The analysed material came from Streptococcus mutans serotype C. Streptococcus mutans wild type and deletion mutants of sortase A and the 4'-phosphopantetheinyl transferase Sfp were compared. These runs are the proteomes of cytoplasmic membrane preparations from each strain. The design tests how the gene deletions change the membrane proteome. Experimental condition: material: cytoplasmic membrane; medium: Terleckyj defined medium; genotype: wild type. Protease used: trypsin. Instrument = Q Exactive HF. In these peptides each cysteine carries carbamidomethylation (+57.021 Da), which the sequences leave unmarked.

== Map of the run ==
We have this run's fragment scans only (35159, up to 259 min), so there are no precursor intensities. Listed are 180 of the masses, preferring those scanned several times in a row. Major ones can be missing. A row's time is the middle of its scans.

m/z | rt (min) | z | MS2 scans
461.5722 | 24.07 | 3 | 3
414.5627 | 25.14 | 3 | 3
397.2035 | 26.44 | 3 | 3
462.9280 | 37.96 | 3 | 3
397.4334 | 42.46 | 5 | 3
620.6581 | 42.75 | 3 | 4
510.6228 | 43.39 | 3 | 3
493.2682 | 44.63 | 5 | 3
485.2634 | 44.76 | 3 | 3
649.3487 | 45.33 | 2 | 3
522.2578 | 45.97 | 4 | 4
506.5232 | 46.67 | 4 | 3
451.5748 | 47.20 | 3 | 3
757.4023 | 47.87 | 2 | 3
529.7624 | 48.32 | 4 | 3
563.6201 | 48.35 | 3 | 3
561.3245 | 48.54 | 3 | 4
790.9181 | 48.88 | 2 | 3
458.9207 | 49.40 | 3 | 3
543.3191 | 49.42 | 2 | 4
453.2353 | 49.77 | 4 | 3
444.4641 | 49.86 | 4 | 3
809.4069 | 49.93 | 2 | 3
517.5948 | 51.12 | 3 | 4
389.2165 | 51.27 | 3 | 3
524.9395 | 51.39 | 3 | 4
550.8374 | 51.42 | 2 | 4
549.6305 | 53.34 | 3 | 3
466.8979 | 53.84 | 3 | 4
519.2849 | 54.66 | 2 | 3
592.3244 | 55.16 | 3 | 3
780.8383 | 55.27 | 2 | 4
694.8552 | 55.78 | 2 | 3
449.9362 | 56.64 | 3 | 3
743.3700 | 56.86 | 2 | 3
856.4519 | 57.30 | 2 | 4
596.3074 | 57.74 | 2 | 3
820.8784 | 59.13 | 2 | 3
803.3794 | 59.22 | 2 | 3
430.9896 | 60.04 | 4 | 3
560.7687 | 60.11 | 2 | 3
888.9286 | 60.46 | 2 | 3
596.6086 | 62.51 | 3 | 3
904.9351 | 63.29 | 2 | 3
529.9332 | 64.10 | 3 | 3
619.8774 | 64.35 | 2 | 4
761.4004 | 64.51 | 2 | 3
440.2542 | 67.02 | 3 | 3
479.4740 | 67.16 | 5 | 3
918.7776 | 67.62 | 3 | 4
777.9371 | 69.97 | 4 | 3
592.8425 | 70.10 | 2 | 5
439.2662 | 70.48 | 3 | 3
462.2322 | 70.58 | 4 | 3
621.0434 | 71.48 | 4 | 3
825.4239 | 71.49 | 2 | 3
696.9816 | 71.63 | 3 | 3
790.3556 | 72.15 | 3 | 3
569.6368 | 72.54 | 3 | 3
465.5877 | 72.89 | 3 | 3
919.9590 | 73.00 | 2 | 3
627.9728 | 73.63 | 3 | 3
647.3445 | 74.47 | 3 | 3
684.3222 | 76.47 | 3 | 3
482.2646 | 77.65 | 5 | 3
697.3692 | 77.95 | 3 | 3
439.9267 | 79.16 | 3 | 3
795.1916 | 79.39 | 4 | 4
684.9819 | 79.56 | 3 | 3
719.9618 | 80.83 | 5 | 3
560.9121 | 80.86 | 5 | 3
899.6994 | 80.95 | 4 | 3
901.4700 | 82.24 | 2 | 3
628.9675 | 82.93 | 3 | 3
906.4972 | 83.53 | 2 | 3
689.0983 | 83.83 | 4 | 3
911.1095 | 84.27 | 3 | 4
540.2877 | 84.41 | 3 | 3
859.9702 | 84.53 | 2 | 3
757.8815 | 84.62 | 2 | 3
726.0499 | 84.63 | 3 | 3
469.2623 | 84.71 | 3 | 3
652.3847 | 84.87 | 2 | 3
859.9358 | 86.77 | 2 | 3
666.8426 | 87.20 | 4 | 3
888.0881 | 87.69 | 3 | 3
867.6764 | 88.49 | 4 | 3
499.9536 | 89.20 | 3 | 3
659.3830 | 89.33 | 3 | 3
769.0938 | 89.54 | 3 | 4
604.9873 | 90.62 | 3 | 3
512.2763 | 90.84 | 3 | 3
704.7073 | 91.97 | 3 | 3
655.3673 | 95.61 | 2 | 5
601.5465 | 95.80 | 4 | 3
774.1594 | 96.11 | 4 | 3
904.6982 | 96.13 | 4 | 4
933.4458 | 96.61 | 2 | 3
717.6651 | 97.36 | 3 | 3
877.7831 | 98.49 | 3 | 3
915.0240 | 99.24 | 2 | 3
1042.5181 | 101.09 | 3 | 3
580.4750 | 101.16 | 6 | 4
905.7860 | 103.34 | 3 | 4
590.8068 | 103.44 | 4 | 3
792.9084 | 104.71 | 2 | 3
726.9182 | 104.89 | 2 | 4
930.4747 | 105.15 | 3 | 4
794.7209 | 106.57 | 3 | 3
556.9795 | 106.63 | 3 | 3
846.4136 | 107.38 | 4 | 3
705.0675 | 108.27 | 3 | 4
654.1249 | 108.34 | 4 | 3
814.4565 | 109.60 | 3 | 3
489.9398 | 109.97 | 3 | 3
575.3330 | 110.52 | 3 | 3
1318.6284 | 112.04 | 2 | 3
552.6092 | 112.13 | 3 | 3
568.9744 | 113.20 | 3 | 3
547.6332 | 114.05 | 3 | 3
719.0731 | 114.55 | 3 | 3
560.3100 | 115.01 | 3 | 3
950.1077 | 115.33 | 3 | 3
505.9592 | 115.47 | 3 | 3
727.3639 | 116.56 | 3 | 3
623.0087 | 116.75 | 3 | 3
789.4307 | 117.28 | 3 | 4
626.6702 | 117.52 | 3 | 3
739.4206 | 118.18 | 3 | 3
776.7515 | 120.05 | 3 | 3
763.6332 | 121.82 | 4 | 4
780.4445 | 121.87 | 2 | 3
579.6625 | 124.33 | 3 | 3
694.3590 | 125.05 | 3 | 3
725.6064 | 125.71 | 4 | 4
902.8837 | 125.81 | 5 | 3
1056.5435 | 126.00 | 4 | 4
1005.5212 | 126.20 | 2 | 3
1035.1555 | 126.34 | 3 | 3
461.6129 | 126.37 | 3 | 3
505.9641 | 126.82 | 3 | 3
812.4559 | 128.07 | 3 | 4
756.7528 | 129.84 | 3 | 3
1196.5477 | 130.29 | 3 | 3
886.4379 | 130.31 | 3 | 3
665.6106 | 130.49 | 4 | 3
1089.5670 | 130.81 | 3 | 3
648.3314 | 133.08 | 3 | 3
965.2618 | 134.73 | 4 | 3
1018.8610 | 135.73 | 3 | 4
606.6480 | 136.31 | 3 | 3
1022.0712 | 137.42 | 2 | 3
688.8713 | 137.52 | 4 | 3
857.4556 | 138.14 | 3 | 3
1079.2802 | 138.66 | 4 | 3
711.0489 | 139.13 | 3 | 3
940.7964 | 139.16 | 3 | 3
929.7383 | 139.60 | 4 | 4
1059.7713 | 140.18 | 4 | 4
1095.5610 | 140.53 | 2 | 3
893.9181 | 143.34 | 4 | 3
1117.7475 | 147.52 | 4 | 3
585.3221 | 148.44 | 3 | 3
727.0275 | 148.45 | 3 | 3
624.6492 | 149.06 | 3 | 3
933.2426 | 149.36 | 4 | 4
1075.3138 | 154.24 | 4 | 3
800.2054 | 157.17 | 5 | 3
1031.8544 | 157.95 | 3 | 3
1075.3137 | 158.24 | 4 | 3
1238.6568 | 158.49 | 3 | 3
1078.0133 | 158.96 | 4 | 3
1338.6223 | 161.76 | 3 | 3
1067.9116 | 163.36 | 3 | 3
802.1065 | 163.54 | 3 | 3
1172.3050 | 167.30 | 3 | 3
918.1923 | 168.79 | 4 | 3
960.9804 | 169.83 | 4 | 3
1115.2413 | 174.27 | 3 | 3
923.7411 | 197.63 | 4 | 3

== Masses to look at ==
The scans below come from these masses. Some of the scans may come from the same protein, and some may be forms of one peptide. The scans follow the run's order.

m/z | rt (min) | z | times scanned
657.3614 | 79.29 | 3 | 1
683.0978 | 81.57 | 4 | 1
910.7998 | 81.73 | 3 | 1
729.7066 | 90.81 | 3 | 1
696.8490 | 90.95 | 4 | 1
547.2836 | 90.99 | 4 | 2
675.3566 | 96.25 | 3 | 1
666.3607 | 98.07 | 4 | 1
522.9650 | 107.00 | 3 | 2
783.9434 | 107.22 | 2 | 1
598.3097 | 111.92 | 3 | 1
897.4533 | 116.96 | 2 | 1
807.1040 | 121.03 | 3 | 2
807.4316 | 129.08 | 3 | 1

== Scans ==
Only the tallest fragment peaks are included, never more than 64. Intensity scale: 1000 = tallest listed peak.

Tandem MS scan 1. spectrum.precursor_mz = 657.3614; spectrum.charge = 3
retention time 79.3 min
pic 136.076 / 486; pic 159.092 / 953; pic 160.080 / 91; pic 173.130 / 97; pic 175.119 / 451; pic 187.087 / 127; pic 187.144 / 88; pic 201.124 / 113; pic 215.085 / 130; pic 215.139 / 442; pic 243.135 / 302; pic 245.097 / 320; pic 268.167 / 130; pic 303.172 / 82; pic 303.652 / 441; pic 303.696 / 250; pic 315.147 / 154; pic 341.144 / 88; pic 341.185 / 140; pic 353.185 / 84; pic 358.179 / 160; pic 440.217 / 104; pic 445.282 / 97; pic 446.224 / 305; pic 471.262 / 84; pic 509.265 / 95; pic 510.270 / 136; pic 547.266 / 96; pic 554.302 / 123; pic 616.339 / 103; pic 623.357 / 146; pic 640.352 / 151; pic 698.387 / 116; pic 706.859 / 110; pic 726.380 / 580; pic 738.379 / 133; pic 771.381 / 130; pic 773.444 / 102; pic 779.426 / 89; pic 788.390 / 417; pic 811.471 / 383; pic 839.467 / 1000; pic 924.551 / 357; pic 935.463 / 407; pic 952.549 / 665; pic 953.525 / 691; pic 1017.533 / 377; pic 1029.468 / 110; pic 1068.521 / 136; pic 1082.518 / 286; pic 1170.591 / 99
Assigned peaks: y4 446.224; y5 +T 547.266; y7 +IL 773.444; y9 +PM[+15.9949] 1017.533; y9²⁺ 509.265; b6 726.380; b7 +I 839.467; b8 +I 952.549; a6 698.387; a7 811.471; a8 924.551; internal PDK 341.185; internal IPM[+15.9949] 358.179; internal IIPM[+15.9949] 471.262
Best hit: TEREPIIIPM[+15.9949]ILTPDKS with an M+1 precursor, probability 90%
Protein: Ribonuclease J (rnj, A0AAX1K145)

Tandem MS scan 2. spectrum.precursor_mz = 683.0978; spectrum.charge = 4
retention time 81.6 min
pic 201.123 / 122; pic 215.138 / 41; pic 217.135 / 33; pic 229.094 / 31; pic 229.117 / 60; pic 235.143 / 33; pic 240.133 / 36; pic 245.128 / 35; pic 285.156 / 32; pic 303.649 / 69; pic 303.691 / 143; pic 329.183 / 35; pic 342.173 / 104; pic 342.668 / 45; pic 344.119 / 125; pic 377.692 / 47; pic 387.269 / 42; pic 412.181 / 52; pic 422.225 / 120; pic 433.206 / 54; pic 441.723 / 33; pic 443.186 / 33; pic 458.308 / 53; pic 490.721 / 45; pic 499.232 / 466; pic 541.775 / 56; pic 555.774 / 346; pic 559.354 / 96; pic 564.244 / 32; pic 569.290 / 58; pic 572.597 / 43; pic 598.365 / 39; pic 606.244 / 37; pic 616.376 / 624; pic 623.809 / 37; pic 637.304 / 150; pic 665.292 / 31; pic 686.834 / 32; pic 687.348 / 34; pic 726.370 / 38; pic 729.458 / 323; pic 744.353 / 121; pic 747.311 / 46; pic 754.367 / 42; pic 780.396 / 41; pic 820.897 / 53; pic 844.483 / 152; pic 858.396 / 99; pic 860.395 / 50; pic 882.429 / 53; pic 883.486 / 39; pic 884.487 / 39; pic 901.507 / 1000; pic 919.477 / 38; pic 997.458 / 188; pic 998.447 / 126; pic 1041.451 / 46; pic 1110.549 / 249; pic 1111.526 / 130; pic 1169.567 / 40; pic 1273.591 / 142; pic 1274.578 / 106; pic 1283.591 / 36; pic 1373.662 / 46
Assigned peaks: y3 +VLR 387.269; y4 +A 458.308; y5 +T 559.354; y6 +G 616.376; y7 +I 729.458; y8 +D 844.483; y9 +G 901.507; b4 422.225; b5 +F 569.290; b6²⁺ +N 342.173; b7 +A 754.367; b7²⁺ 377.692; b8 +Q 882.429; b8²⁺ 441.723; b9 +D 997.458; b9²⁺ 499.232; b10 +I 1110.549; b10²⁺ 555.774; b11 +Y 1273.591; b11²⁺ 637.304; b12²⁺ +V 686.834; b13²⁺ +D 744.353; b16²⁺ +GNG 858.396; b16³⁺ 572.597; y6-H2O 598.365; y9-H2O 883.486; y9-NH3 884.487; b8-NH3²⁺ 433.206; b9-NH3²⁺ 490.721; internal DI-CO 201.123; internal GNG 229.094; internal DI 229.117; internal NGI 285.156; internal GTAV 329.183; internal DGNG 344.119
Best hit: RAGHFNAQDIYVDGNGIGDIGTAVLR, probability 99%
Protein: Ribonuclease J (rnj, A0AAX1K145)

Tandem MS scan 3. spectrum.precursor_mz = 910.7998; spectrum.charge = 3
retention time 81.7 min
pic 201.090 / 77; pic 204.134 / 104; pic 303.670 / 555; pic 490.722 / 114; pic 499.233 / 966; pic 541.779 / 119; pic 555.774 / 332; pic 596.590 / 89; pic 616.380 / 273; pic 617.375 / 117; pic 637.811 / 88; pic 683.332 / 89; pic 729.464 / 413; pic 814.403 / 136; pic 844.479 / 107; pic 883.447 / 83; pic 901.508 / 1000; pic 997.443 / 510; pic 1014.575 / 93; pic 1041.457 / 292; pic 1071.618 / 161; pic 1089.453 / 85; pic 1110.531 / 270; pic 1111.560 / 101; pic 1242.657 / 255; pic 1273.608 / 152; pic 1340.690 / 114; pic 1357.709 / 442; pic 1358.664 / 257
Assigned peaks: y6 616.380; y7 +I 729.464; y8 +D 844.479; y9 +G 901.508; y10 +I 1014.575; y11 +G 1071.618; y13 +GN 1242.657; y14 +D 1357.709; b6 683.332; b9 +AQD 997.443; b9²⁺ 499.233; b10 +I 1110.531; b10²⁺ 555.774; b11 +Y 1273.608; y14-NH3 1340.690; b9-NH3²⁺ 490.722
Best hit: RAGHFNAQDIYVDGNGIGDIGTAVLR with an M+1 precursor, probability 90%
Protein: Ribonuclease J (rnj, A0AAX1K145)

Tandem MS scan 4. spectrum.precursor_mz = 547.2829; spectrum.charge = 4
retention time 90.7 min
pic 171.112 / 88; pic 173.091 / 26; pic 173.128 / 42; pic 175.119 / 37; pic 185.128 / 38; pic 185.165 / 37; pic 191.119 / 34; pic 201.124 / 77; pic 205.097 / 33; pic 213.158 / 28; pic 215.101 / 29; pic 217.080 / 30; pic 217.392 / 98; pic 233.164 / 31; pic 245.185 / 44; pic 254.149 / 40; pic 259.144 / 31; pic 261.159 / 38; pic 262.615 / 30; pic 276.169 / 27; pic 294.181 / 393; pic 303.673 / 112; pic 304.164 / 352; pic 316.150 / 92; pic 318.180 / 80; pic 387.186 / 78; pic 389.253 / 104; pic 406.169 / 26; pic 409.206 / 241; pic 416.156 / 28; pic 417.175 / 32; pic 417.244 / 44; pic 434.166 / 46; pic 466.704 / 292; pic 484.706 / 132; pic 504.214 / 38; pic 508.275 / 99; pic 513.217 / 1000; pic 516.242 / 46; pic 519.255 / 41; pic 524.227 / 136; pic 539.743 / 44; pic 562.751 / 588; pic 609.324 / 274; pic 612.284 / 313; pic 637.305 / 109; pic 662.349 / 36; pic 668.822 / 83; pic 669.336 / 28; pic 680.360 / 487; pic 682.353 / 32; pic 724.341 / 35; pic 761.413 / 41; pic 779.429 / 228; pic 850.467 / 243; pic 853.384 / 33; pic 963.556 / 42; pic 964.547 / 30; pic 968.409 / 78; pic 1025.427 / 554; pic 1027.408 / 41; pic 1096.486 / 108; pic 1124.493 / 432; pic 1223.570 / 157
Assigned peaks: y2 +FK 294.181; y3 +D 409.206; y4 +V 508.275; y5 +T 609.324; y6 +A 680.360; y7 +V 779.429; y8 +A 850.467; y9 +L 963.556; b4²⁺ 262.615; b5 +L 637.305; b6 +S 724.341; b7 +E 853.384; b8 +D 968.409; b8²⁺ 484.706; b9 +G 1025.427; b9²⁺ 513.217; b10 +V 1124.493; b10²⁺ 562.751; b11 +V 1223.570; b11²⁺ 612.284; b12²⁺ +L 668.822; y2-H2O 276.169; y6-H2O 662.349; y7-H2O 761.413; b9-H2O²⁺ 504.214; internal AV 171.112; internal AT 173.091; internal LS-CO 173.128; internal LA 185.128; internal VL-CO 185.165; internal LS 201.124; internal VL 213.158; internal VD 215.101; internal SE 217.080; internal DLS 316.150; internal ATVD 387.186
Best hit: DRHDLSEDGVVLAVATVDFK, probability 99%
Protein: Ribonuclease J (rnj, A0AAX1K145)

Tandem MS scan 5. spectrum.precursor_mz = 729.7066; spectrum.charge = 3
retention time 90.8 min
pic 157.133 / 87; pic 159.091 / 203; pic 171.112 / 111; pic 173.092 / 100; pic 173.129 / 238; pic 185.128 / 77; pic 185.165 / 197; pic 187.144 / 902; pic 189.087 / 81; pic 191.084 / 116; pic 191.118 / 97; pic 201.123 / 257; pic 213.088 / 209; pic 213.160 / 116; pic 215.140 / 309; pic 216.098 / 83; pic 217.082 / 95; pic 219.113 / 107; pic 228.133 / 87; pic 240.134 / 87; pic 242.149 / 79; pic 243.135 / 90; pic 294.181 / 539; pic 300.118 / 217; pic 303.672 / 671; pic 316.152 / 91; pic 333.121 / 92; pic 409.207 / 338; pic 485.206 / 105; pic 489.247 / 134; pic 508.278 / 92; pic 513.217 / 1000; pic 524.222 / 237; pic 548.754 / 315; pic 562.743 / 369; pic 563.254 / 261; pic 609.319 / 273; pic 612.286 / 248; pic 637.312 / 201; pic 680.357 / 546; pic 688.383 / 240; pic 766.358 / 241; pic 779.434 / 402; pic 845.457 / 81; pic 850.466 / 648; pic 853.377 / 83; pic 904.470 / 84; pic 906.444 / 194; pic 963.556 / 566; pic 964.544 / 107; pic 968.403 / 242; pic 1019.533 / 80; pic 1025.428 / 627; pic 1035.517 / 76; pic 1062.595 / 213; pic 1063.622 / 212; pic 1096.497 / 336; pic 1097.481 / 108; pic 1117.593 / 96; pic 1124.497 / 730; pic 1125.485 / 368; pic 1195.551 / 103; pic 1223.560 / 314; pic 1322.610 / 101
Assigned peaks: y2 +FK 294.181; y3 +D 409.207; y4 +V 508.278; y5 +T 609.319; y6 +A 680.357; y7 +V 779.434; y8 +A 850.466; y9 +L 963.556; b4 524.222; b5 +L 637.312; b7 +SE 853.377; b8 +D 968.403; b9 +G 1025.428; b9²⁺ 513.217; b10 +V 1124.497; b10²⁺ 562.743; b11 +V 1223.560; b11²⁺ 612.286; a10 1096.497; internal LA-CO 157.133; internal AV 171.112; internal AT 173.092; internal LS-CO 173.129; internal LA 185.128; internal VL-CO 185.165; internal SE-CO 189.087; internal LS 201.123; internal VL 213.160; internal SE 217.082; internal AVA 242.149; internal DLS 316.152
Best hit: DRHDLSEDGVVLAVATVDFK with an M+1 precursor, probability 99%
Protein: Ribonuclease J (rnj, A0AAX1K145)

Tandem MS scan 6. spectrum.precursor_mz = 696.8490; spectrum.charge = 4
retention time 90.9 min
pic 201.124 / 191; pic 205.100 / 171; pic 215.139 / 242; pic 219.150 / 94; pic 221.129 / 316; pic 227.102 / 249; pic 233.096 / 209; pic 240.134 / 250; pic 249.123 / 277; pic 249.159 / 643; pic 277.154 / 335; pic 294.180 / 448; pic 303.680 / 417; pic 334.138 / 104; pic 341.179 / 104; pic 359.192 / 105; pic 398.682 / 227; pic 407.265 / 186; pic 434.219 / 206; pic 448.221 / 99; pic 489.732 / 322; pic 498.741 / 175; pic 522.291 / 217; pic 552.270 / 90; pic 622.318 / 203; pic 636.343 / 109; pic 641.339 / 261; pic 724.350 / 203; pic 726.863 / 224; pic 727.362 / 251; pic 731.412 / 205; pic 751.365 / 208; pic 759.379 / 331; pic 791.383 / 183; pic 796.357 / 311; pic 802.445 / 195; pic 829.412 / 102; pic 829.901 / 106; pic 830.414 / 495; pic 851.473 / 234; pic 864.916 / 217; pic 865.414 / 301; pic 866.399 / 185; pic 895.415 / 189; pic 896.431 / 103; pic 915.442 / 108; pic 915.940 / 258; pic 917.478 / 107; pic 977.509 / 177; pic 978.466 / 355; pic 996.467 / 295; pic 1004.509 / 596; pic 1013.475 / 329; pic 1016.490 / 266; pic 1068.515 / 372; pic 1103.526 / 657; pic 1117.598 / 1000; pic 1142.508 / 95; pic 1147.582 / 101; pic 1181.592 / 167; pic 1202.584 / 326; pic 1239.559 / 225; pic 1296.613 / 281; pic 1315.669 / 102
Assigned peaks: y2 +FK 294.180; y5 +AEQ 622.318; y6 +H 759.379; y7 +A 830.414; y8 +W 1016.490; y9 +S 1103.526; y9²⁺ 552.270; y10 +V 1202.584; y11 +L 1315.669; b7 796.357; b7²⁺ 398.682; b8 +V 895.415; b8²⁺ 448.221; b9 +T 996.467; b9²⁺ 498.741; y2-NH3 277.154; y14-H2O²⁺ 829.412; y14-NH3²⁺ 829.901; b9-H2O 978.466; b9-H2O²⁺ 489.732; b18-H2O²⁺ 1004.509
Best hit: KAQHSEDVTIQTMLVSWAHAEQFK, probability 90%
Protein: Uncharacterized protein (SMU_1436c, Q8DTB8)

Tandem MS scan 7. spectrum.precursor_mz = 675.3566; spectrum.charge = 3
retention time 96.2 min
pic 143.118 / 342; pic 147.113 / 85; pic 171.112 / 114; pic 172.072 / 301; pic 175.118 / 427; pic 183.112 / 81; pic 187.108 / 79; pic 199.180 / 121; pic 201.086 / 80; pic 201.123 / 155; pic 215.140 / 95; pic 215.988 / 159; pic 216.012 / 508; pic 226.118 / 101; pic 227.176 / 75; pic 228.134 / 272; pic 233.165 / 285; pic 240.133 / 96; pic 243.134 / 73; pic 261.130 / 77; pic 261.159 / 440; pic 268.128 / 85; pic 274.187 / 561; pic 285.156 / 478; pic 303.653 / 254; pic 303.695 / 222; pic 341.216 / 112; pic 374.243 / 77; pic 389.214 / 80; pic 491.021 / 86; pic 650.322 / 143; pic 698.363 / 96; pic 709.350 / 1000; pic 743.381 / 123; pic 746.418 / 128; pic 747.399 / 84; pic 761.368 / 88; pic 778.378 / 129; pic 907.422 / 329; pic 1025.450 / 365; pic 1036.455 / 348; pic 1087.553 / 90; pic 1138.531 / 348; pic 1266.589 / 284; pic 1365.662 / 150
Assigned peaks: y1 +R 175.118; y5 709.350; y8 +NSD 1025.450; y9 +I 1138.531; y10 +Q 1266.589; y11 +V 1365.662; b2 +NG 172.072; b3 +L 285.156; b3-NH3 268.128; internal IVQ 341.216; internal LFL 374.243
Best hit: NGLFLIVQINSDPNWHR with an M+1 precursor, probability 99%
Protein: Uncharacterized protein (SMU_1436c, Q8DTB8)

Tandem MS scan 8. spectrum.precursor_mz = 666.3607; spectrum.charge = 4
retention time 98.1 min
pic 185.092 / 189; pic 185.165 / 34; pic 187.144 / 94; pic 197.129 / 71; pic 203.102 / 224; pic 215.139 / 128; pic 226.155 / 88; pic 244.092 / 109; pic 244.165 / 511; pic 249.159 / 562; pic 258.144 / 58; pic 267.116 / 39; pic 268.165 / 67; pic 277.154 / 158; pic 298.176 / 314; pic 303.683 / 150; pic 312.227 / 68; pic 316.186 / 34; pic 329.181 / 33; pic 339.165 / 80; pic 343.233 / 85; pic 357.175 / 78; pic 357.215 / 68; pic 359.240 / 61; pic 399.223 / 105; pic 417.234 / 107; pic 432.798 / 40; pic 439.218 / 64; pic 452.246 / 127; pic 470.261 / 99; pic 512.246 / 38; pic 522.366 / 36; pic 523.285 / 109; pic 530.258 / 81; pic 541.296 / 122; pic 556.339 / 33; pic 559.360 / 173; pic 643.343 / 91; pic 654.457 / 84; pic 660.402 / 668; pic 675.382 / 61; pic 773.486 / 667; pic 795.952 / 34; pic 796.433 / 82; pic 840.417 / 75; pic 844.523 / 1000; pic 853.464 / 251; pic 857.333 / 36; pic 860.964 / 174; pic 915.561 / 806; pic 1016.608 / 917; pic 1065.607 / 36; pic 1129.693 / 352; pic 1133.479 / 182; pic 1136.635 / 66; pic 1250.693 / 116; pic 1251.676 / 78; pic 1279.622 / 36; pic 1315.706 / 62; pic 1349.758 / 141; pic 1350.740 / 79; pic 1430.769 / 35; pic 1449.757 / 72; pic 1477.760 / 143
Assigned peaks: y3 +YEK 439.218; y6 +PFL 796.433; y8 +LR 1065.607; y9 +A 1136.635; y10 +N 1250.693; y11 +V 1349.758; y11²⁺ 675.382; y14²⁺ +GAI 795.952; y15²⁺ +N[+0.9840] 853.464; b5 530.258; b6 +I 643.343; y2-H2O 258.144; b5-H2O 512.246; b8-H2O 840.417
Best hit: NKEASIQSVN[+0.9840]GAIVNALRPFLYEK, probability 40%
Protein: Ribonuclease J (rnj, A0AAX1K145), if the peptide is right

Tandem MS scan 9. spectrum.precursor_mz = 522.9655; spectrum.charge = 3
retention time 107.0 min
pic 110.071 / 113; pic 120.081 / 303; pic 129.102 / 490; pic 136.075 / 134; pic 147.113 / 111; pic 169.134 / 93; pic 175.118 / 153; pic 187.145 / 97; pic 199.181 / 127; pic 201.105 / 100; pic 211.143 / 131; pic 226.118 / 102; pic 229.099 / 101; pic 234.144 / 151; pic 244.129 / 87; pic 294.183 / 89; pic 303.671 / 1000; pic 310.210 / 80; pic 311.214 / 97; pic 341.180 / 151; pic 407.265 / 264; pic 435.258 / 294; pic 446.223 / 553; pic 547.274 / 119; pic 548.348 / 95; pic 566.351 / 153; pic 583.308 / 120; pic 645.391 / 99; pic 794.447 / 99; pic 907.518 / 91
Assigned peaks: y2 +KS 234.144; y4 +PD 446.223; y5 +T 547.274; b5 566.351; b7 +PM 794.447; b8 +I 907.518; b4-H2O 435.258; b5-H2O 548.348; b6-H2O 645.391; internal PDK 341.180
Best hit: EPIIIPMILTPDKS, probability 90%
Protein: Ribonuclease J (rnj, A0AAX1K145)

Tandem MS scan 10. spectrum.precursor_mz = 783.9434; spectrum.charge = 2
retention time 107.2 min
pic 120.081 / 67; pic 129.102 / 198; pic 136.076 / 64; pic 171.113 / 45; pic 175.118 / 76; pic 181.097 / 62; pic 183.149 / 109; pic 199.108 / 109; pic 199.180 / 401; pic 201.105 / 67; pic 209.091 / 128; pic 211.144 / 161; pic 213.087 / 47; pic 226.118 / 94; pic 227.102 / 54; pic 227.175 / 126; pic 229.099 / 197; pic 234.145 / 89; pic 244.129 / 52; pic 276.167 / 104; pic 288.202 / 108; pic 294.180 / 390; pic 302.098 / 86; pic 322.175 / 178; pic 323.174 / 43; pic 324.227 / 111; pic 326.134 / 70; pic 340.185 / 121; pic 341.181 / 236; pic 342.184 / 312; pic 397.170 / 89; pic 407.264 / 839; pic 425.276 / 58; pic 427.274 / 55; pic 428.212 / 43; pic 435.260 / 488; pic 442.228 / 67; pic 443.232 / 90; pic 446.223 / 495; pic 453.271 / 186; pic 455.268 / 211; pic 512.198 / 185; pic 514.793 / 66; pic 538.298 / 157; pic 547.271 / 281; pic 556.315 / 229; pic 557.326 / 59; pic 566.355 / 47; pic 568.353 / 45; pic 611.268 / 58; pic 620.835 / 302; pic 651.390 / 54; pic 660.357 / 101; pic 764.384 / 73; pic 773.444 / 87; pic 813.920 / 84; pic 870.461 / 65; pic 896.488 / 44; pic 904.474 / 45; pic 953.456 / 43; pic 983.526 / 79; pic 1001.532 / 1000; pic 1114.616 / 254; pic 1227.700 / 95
The same neutral mass as scan 9, in a different charge state and at about the same time. The peaks in common include scan 9's b5, y2, y4 and y5.
Assigned peaks: y2 +KS 234.145; y4 +PD 446.223; y5 +T 547.271; y6 +L 660.357; y7 +I 773.444; y8 +M 904.474; y9 +P 1001.532; y10 +I 1114.616; y11 +I 1227.700; b2 +EP 227.102; b3 +I 340.185; b4 +I 453.271; b5 +I 566.355; y4-H2O 428.212; y9-H2O 983.526; b2-H2O 209.091; b3-H2O 322.175; b4-H2O 435.260; a2 199.108; a4 425.276; internal PII 324.227; internal PDK 341.181; internal IPM 342.184; internal TPDK 442.228; internal IIPM 455.268; internal PMILT 556.315
Best hit: EPIIIPMILTPDKS, probability 99%
Protein: Ribonuclease J (rnj, A0AAX1K145)

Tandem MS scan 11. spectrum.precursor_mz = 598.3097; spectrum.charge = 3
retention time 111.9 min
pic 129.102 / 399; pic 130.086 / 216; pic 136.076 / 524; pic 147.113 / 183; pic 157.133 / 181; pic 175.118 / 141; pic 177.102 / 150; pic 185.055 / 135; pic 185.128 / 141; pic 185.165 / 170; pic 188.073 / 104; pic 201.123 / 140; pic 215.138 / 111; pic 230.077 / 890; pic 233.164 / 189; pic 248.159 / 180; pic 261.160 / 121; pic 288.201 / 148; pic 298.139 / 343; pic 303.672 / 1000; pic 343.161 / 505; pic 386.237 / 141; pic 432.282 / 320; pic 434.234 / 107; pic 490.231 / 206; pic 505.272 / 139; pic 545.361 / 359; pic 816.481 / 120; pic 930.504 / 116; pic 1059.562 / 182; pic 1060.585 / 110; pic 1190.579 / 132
Assigned peaks: y1 +K 147.113; y2 +T 248.159; y4 +AL 432.282; y5 +L 545.361; y8 +GDV 816.481; y10 +EN 1059.562; b2 +DN 230.077; b3 +I 343.161; b4 +F 490.231; y1-H2O 129.102; y1-NH3 130.086
Best hit: DNIFIMENGDVLALTK, probability 99%
Protein: Ribonuclease J (rnj, A0AAX1K145)

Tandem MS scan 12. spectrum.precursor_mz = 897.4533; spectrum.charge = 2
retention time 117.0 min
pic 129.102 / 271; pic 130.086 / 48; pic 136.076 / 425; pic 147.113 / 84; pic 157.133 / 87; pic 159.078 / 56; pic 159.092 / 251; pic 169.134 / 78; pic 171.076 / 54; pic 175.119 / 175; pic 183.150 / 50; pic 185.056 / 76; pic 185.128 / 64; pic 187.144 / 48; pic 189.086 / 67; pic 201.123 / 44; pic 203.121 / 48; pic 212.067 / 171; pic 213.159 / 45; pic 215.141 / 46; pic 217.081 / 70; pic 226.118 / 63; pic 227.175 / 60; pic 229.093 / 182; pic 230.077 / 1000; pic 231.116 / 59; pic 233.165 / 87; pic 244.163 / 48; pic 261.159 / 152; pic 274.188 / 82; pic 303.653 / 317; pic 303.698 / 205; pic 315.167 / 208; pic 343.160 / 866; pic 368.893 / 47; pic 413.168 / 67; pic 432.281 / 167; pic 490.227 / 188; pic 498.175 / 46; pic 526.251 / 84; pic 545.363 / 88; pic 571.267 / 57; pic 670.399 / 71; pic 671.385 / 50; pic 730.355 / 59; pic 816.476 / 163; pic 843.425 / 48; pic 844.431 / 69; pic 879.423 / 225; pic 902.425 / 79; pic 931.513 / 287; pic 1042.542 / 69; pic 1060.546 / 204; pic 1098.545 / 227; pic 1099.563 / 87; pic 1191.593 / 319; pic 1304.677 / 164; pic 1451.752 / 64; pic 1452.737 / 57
Against scan 11, the neutral mass is about 0.98 Da heavier. The peaks in common include that scan's b2, b3, b4, y1, y4, y5 and y8. Shifted by that mass: scan 11's y10 to 1060.546.
Assigned peaks: y1 +K 147.113; y4 +ALT 432.281; y5 +L 545.363; y8 +GDV 816.476; y9 +N[+0.9840] 931.513; y10 +E 1060.546; y11 +M 1191.593; y12 +I 1304.677; y13 +F 1451.752; b2 +DN 230.077; b3 +I 343.160; b4 +F 490.227; y1-H2O 129.102; y1-NH3 130.086; y10-H2O 1042.542; b2-H2O 212.067; a3 315.167; internal LA-CO 157.133; internal LA 185.128; internal LT-CO 187.144; internal VL 213.159; internal LT 215.141; internal IF-CO 233.165; internal IF 261.159
Best hit: DNIFIMEN[+0.9840]GDVLALTK, probability 99%
Protein: Ribonuclease J (rnj, A0AAX1K145)

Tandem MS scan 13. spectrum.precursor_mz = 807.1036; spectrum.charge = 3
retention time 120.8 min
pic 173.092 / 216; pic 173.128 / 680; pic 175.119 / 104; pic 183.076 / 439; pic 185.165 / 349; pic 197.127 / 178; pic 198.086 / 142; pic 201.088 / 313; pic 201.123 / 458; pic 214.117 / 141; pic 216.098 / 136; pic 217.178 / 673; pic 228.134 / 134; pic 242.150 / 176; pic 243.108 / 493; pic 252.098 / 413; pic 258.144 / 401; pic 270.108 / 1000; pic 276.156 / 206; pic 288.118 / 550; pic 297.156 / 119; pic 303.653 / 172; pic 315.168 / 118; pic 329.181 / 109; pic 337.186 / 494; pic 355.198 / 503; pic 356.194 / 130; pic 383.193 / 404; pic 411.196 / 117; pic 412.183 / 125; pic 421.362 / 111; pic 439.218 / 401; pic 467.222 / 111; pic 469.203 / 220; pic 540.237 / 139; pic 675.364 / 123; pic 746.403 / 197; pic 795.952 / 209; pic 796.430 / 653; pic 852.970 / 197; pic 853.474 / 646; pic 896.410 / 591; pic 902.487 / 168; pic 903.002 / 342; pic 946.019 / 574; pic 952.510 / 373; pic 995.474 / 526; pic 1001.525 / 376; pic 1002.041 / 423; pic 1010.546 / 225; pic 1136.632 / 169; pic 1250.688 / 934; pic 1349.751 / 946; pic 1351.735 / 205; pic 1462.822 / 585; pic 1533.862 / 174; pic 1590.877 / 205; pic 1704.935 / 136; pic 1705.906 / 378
Assigned peaks: y2 +EK 276.156; y3 +Y 439.218; y6 +PFL 796.430; y7 +R 952.510; y9 +AL 1136.632; y10 +N 1250.688; y11 +V 1349.751; y12 +I 1462.822; y13 +A 1533.862; y14 +G 1590.877; y14²⁺ 795.952; y15 +N 1704.935; y15²⁺ 852.970; y17²⁺ +SV 946.019; b2 +EA 201.088; b3 +S 288.118; y2-H2O 258.144; y18-NH3²⁺ 1001.525; b2-H2O 183.076; b3-H2O 270.108; b4-H2O 383.193; a2 173.092; internal SI-CO 173.128; internal QS-H2O 198.086; internal SI 201.123; internal VN 214.117; internal QS 216.098; internal IQ 242.150; internal NGA 243.108; internal SIQ 329.181; internal NGAI 356.194
Best hit: EASIQSVNGAIVNALRPFLYEK, probability 99%
Protein: Ribonuclease J (rnj, A0AAX1K145)

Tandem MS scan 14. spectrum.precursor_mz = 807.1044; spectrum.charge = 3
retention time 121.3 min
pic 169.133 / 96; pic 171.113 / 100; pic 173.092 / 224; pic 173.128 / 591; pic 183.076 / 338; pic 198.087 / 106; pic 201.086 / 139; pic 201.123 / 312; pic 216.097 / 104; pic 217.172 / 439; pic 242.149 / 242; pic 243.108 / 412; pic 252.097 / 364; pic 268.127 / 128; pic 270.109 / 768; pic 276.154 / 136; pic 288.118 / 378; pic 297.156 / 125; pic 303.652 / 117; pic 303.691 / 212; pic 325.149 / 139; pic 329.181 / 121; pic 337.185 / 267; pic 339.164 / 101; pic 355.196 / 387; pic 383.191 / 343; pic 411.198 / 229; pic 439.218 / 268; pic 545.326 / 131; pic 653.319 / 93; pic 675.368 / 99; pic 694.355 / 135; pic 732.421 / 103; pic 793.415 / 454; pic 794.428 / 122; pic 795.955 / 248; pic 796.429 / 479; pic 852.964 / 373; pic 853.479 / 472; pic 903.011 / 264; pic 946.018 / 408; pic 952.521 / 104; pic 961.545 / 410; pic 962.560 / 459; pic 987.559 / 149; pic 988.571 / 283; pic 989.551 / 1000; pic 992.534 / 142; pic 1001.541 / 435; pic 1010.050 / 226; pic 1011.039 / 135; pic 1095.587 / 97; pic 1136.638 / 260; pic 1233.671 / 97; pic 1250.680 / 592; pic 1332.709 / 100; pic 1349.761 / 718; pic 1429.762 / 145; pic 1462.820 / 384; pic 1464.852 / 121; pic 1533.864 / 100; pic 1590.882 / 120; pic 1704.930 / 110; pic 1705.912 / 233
The same precursor as scan 13. The peaks in common include scan 13's y11, y12, y13, y14, y14²⁺, y15, y15²⁺ and y17²⁺.
Assigned peaks: y2 +EK 276.154; y3 +Y 439.218; y6 +PFL 796.429; y7 +R 952.521; y9 +AL 1136.638; y10 +N 1250.680; y11 +V 1349.761; y11²⁺ 675.368; y12 +I 1462.820; y13 +A 1533.864; y14 +G 1590.882; y14²⁺ 795.955; y15 +N 1704.930; y15²⁺ 852.964; y17²⁺ +SV 946.018; y18²⁺ +Q 1010.050; b2 +EA 201.086; b3 +S 288.118; y10-NH3 1233.671; y11-NH3 1332.709; y18-NH3²⁺ 1001.541; b2-H2O 183.076; b3-H2O 270.109; b4-H2O 383.191; a2 173.092; internal SI-CO 173.128; internal QS-H2O 198.087; internal SI 201.123; internal QS 216.097; internal IQ 242.149; internal NGA 243.108; internal SIQ 329.181
Best hit: EASIQSVNGAIVNALRPFLYEK, probability 99%
Protein: Ribonuclease J (rnj, A0AAX1K145)

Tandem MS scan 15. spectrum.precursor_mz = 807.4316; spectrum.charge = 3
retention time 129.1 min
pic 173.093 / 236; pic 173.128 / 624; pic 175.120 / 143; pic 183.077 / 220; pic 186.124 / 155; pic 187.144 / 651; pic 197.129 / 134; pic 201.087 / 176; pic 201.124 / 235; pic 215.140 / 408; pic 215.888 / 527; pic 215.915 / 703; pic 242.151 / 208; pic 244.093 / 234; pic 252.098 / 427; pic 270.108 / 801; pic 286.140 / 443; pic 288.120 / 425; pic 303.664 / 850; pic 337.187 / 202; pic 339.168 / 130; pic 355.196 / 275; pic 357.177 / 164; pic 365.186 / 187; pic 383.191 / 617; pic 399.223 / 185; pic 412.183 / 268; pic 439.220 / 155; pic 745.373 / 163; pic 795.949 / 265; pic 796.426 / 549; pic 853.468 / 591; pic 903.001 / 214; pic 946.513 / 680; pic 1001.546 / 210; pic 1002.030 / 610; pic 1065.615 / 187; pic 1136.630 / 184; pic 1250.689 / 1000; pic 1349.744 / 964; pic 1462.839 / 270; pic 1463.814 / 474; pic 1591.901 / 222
Relative to scan 14, the neutral mass is about 0.98 Da heavier. Recurring here: scan 14's b3, y3, y6, y9, y10, y11, y12 and y14²⁺. Moved by the same mass, divided by the ion's charge: scan 14's y15²⁺ to 853.468, y17²⁺ to 946.513.
Assigned peaks: y3 +YEK 439.220; y6 +PFL 796.426; y8 +LR 1065.615; y9 +A 1136.630; y10 +N 1250.689; y11 +V 1349.744; y12 +I 1462.839; y14²⁺ +GA 795.949; y15²⁺ +N[+0.9840] 853.468; y16²⁺ +V 903.001; y17²⁺ +S 946.513; b2 +EA 201.087; b3 +S 288.120; y18-H2O²⁺ 1001.546; y18-NH3²⁺ 1002.030; b2-H2O 183.077; b3-H2O 270.108; b4-H2O 383.191; a2 173.093; internal SI-CO 173.128; internal SI 201.124; internal IQ 242.151; internal N[+0.9840]GA 244.093; internal N[+0.9840]GAI 357.177
Best hit: EASIQSVN[+0.9840]GAIVNALRPFLYEK, probability 98%
Protein: Ribonuclease J (rnj, A0AAX1K145)

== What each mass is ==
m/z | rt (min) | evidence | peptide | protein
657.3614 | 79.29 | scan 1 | TEREPIIIPM[+15.9949]ILTPDKS with an M+1 precursor | rnj
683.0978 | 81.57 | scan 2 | RAGHFNAQDIYVDGNGIGDIGTAVLR | rnj
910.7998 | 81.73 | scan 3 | RAGHFNAQDIYVDGNGIGDIGTAVLR with an M+1 precursor | rnj
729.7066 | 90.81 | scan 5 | DRHDLSEDGVVLAVATVDFK with an M+1 precursor | rnj
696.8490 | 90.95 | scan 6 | KAQHSEDVTIQTMLVSWAHAEQFK | Uncharacterized protein (Q8DTB8)
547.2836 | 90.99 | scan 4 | DRHDLSEDGVVLAVATVDFK | rnj
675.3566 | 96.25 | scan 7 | NGLFLIVQINSDPNWHR with an M+1 precursor | Uncharacterized protein (Q8DTB8)
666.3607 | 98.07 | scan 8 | NKEASIQSVN[+0.9840]GAIVNALRPFLYEK (only a guess) | rnj, if the peptide is right
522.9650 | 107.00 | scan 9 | EPIIIPMILTPDKS | rnj
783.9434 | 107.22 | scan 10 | EPIIIPMILTPDKS | rnj
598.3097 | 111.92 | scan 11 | DNIFIMENGDVLALTK | rnj
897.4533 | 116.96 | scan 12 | DNIFIMEN[+0.9840]GDVLALTK | rnj
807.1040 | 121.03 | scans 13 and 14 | EASIQSVNGAIVNALRPFLYEK | rnj
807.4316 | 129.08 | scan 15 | EASIQSVN[+0.9840]GAIVNALRPFLYEK | rnj

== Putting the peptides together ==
- Scans 1, 2, 3, 4, 5, 9, 10, 11, 12, 13, 14 and 15: 6 peptides of Ribonuclease J (rnj, A0AAX1K145). These scans cover residues 413-428, 433-478 and 522-560 of its 560 residues. Scan 8 may belong here too.
- Scans 6 and 7: 2 peptides of Uncharacterized protein (SMU_1436c, Q8DTB8). These scans cover residues 127-150 and 183-199 of its 262 residues.